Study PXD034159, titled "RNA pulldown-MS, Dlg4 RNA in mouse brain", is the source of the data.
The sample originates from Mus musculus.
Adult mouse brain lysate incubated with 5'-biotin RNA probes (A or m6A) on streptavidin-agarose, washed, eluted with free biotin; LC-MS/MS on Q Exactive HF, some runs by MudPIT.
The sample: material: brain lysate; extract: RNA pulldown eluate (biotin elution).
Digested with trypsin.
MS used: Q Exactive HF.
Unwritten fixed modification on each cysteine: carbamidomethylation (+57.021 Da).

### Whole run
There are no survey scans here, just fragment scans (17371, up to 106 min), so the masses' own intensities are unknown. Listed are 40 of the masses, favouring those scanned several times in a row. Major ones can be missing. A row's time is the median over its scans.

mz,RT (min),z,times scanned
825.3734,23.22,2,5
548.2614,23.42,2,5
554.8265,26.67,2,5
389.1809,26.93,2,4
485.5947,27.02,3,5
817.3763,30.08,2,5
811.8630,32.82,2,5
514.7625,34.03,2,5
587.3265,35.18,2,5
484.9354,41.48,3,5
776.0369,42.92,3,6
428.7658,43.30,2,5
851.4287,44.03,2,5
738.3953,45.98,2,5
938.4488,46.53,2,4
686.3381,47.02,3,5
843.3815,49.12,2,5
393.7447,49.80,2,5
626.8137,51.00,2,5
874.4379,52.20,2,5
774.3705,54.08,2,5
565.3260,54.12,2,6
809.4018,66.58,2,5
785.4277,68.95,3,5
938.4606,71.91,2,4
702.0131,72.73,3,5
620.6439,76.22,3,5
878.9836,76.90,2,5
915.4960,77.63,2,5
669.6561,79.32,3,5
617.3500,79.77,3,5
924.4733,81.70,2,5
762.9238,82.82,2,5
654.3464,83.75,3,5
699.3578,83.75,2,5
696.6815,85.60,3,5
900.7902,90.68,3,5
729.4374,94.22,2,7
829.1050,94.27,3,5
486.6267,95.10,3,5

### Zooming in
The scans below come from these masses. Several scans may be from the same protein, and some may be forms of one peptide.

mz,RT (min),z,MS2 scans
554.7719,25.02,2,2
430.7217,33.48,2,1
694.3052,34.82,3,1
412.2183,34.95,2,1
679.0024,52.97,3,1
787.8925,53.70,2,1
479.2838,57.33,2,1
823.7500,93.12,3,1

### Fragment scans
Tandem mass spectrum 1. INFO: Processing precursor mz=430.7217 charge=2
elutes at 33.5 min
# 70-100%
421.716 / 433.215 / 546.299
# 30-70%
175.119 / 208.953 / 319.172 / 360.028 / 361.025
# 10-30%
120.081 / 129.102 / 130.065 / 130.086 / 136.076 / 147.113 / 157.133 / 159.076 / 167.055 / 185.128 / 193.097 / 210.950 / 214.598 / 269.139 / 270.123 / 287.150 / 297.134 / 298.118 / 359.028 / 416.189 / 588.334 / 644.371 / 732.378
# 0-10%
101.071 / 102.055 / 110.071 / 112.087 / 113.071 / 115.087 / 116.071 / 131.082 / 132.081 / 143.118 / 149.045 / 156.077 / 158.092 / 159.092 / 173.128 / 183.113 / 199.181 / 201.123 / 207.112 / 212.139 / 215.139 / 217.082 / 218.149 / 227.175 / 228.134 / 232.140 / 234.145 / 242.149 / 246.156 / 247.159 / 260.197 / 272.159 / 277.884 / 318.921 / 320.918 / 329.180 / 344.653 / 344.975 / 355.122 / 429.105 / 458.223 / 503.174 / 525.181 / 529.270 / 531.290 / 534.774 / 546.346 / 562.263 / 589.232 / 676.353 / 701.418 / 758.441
ID: QWLNSGR, 0.99
Source protein: Protein phosphatase 1 regulatory subunit 12B (Ppp1r12b, Q8BG95)
Peak annotations:
a1: 101.071
imm(R-NH3): 112.087
y1-NH3: 158.092
imm(W): 159.092
y1: 175.119
y2: 232.140
a2: 287.150
b2-H2O: 297.134
b2-NH3: 298.118
y3: 319.172
y4-NH3: 416.189
prec-H2O++: 421.716
y4: 433.215
y5-NH3: 529.270
y5: 546.299
y6: 732.378

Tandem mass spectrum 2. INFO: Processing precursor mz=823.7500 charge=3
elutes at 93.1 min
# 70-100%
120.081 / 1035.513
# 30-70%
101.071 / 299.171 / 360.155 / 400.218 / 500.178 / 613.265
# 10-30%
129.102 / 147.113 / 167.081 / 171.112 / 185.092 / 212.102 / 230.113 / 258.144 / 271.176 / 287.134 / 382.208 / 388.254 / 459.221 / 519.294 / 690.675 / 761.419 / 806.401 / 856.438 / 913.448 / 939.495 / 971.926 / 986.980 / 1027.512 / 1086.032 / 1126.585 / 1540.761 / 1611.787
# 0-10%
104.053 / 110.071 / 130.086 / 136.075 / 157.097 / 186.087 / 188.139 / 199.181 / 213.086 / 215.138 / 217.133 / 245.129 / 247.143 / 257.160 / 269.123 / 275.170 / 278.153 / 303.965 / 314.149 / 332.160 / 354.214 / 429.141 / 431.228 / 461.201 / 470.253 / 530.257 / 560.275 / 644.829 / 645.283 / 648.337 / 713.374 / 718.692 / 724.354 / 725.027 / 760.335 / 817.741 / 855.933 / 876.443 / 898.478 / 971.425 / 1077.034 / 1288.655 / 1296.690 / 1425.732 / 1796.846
ID: LGQTPFDVADEGLVEHLEMLQK, 0.99
Source protein: Protein phosphatase 1 regulatory subunit 12B (Ppp1r12b, Q8BG95)
Peak annotations:
imm(Q): 101.071
imm(M): 104.053
imm(H): 110.071
imm(F): 120.081
y1-H2O: 129.102
y1-NH3: 130.086
y1: 147.113
b2: 171.112
int GQ: 186.087
int QT-H2O: 212.102
int PF-CO: 217.133
int QT: 230.113
int PF: 245.129
y2-H2O: 257.160
y2-NH3: 258.144
int GQT-H2O: 269.123
a3: 271.176
y2: 275.170
int GQT: 287.134
b3: 299.171
int PFD: 360.155
b4-H2O: 382.208
y3: 388.254
b4: 400.218
int PFDV: 459.221
int TPFD: 461.201
y4: 519.294
int PFDVA: 530.257
int PFDVAD: 645.283
y5: 648.337
y12++: 713.374
y19+++: 724.354
y6: 761.419
y14++: 806.401
prec-H2O+++: 817.741
y15++: 855.933
y7: 898.478
y16++: 913.448
y17++: 986.980
y8: 1027.512
y18++: 1035.513
y19-H2O++: 1077.034
y19++: 1086.032
y9: 1126.585
y11: 1296.690
y12: 1425.732
y13: 1540.761
y14: 1611.787

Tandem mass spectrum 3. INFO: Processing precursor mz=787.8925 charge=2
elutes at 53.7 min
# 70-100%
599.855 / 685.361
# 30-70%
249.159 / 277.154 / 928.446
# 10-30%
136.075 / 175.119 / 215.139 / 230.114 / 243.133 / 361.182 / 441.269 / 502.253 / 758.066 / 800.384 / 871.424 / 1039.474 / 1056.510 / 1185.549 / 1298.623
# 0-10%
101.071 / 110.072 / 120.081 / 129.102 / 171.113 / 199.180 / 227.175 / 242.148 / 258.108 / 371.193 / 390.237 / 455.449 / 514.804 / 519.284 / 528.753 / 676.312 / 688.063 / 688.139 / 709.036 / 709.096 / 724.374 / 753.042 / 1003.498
ID: YLLEQGADPNIADR, 0.99
Source protein: Ankyrin repeat domain 34A (Ankrd34a, B2RW11)
Peak annotations:
imm(Q): 101.071
imm(Y): 136.075
y1: 175.119
int LL-CO: 199.180
int LE-CO: 215.139
int LL: 227.175
int EQ-CO: 230.114
int LE: 243.133
a2: 249.159
int EQ: 258.108
b2: 277.154
y3: 361.182
int LEQ: 371.193
b3: 390.237
b4: 519.284
y10++: 528.753
y6: 685.361
y7: 800.384
y8: 871.424
y9: 928.446
y10-NH3: 1039.474
y10: 1056.510
y11: 1185.549
y12: 1298.623

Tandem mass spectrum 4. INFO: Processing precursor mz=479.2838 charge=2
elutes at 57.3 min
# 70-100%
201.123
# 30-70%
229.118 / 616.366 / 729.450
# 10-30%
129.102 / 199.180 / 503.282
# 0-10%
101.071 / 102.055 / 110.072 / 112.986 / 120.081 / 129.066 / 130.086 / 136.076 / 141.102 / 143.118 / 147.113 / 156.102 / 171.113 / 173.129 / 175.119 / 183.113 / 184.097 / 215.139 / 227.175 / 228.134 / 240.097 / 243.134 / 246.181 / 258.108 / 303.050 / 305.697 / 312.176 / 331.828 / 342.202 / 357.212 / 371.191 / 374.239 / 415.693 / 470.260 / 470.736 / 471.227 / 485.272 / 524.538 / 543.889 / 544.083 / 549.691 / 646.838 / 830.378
ID: DLLLEQVK, 0.99
Source protein: Protein phosphatase 1 regulatory subunit 12B (Ppp1r12b, Q8BG95)
Peak annotations:
imm(Q): 101.071
imm(E): 102.055
y1-H2O: 129.102
y1-NH3: 130.086
y1: 147.113
int LL-CO: 199.180
a2: 201.123
int LE-CO: 215.139
int LL: 227.175
int QV: 228.134
b2: 229.118
int EQ-H2O: 240.097
int LE: 243.134
y2: 246.181
int EQ: 258.108
b3: 342.202
y3-NH3: 357.212
int LEQ: 371.191
y3: 374.239
int LEQV: 470.260
y4-H2O: 485.272
y4: 503.282
y5: 616.366
y6: 729.450

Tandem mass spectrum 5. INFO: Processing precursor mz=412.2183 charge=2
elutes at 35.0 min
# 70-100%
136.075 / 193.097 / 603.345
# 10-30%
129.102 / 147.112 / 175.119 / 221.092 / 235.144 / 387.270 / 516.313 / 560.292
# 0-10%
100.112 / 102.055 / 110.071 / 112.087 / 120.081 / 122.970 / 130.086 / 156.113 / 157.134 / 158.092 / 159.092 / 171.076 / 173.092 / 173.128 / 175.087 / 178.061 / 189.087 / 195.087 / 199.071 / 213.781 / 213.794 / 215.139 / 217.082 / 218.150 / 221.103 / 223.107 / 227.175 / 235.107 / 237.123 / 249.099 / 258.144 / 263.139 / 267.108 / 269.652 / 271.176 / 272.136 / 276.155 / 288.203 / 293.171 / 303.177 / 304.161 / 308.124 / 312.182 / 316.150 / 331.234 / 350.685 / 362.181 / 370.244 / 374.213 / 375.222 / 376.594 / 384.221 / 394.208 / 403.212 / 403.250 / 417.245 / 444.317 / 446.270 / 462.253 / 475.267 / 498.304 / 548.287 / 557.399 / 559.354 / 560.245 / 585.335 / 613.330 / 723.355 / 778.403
ID: GYSEVLR, 0.99
Source protein: Protein phosphatase 1 regulatory subunit 12B (Ppp1r12b, Q8BG95)
Peak annotations:
imm(E): 102.055
imm(R-NH3): 112.087
imm(Y): 136.075
y1-NH3: 158.092
y1: 175.119
int SE-CO: 189.087
a2: 193.097
int SE-H2O: 199.071
int SE: 217.082
b2: 221.092
y2-NH3: 271.176
y2: 288.203
y5-H2O++: 293.171
b3: 308.124
int SEV: 316.150
y3-NH3: 370.244
y3: 387.270
prec-H2O++: 403.212
y4-H2O: 498.304
y4: 516.313
y5-H2O: 585.335
y5: 603.345

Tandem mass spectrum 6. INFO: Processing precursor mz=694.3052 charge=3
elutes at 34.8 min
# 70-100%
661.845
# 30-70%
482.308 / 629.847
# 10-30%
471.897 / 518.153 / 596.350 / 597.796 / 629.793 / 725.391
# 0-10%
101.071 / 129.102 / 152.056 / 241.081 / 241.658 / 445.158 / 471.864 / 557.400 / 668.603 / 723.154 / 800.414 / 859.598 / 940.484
ID: EGEEPGPDSENSQENPPLR, 0.90
Source protein: MAP kinase-activating death domain protein (Madd, Q80U28)
Peak annotations:
imm(Q): 101.071
y4++: 241.658
b4: 445.158
y4: 482.308
y5: 596.350
y6: 725.391
y8: 940.484

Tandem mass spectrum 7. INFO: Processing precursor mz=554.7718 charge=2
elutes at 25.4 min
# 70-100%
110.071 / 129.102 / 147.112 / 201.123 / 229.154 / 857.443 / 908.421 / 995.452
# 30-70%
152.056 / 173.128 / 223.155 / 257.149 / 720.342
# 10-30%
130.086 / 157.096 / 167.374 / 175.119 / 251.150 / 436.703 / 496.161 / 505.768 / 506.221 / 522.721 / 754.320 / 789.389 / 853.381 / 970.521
ID: LSSTSDIEEK, 0.90
Source protein: Protein phosphatase 1 regulatory subunit 12B (Ppp1r12b, Q8BG95)
Peak annotations:
y1-H2O: 129.102
y1-NH3: 130.086
y1: 147.112
a2: 173.128
b2: 201.123
y6: 720.342
y8: 908.421
y9: 995.452

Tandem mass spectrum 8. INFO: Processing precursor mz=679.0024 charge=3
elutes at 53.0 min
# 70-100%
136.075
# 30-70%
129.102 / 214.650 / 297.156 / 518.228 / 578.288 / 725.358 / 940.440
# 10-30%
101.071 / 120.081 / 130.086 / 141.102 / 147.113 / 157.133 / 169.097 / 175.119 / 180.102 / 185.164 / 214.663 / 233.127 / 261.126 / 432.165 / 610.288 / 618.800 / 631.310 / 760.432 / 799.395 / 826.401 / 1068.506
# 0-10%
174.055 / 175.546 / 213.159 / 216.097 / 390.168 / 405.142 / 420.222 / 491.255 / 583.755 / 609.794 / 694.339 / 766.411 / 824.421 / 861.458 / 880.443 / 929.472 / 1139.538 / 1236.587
ID: IM[+15.9949]EQIPAPAQNTFSASSAR, 0.99
Source protein: Protein phosphatase 1 regulatory subunit 12B (Ppp1r12b, Q8BG95)
Peak annotations:
imm(Q): 101.071
imm(F): 120.081
int PA-CO: 141.102
int PA: 169.097
y1: 175.119
int NT: 216.097
a2: 233.127
b2: 261.126
int PAQ: 297.156
b3: 390.168
int M[+15.9949]EQ: 405.142
y4: 420.222
y5: 491.255
b4: 518.228
y6: 578.288
y12-H2O++: 609.794
y12-NH3++: 610.288
y12++: 618.800
b5: 631.310
y14-NH3++: 694.339
y7: 725.358
b7: 799.395
y8: 826.401
y9: 940.440
y10: 1068.506
y11: 1139.538
y12: 1236.587

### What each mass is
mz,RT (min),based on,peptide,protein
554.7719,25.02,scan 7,LSSTSDIEEK,Ppp1r12b
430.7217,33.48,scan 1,QWLNSGR,Ppp1r12b
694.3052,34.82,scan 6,EGEEPGPDSENSQENPPLR,Madd
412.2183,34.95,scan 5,GYSEVLR,Ppp1r12b
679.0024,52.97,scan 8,IM[+15.9949]EQIPAPAQNTFSASSAR,Ppp1r12b
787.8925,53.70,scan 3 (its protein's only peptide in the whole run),YLLEQGADPNIADR,Ankrd34a (rests on one peptide)
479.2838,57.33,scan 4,DLLLEQVK,Ppp1r12b
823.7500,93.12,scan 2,LGQTPFDVADEGLVEHLEMLQK,Ppp1r12b

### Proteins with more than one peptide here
- Scans 1, 2, 4, 5, 7 and 8: 6 peptides of Protein phosphatase 1 regulatory subunit 12B (Ppp1r12b, Q8BG95). These scans cover residues 171-178, 201-207, 228-234, 282-303, 399-417 and 501-510 of its 976 residues.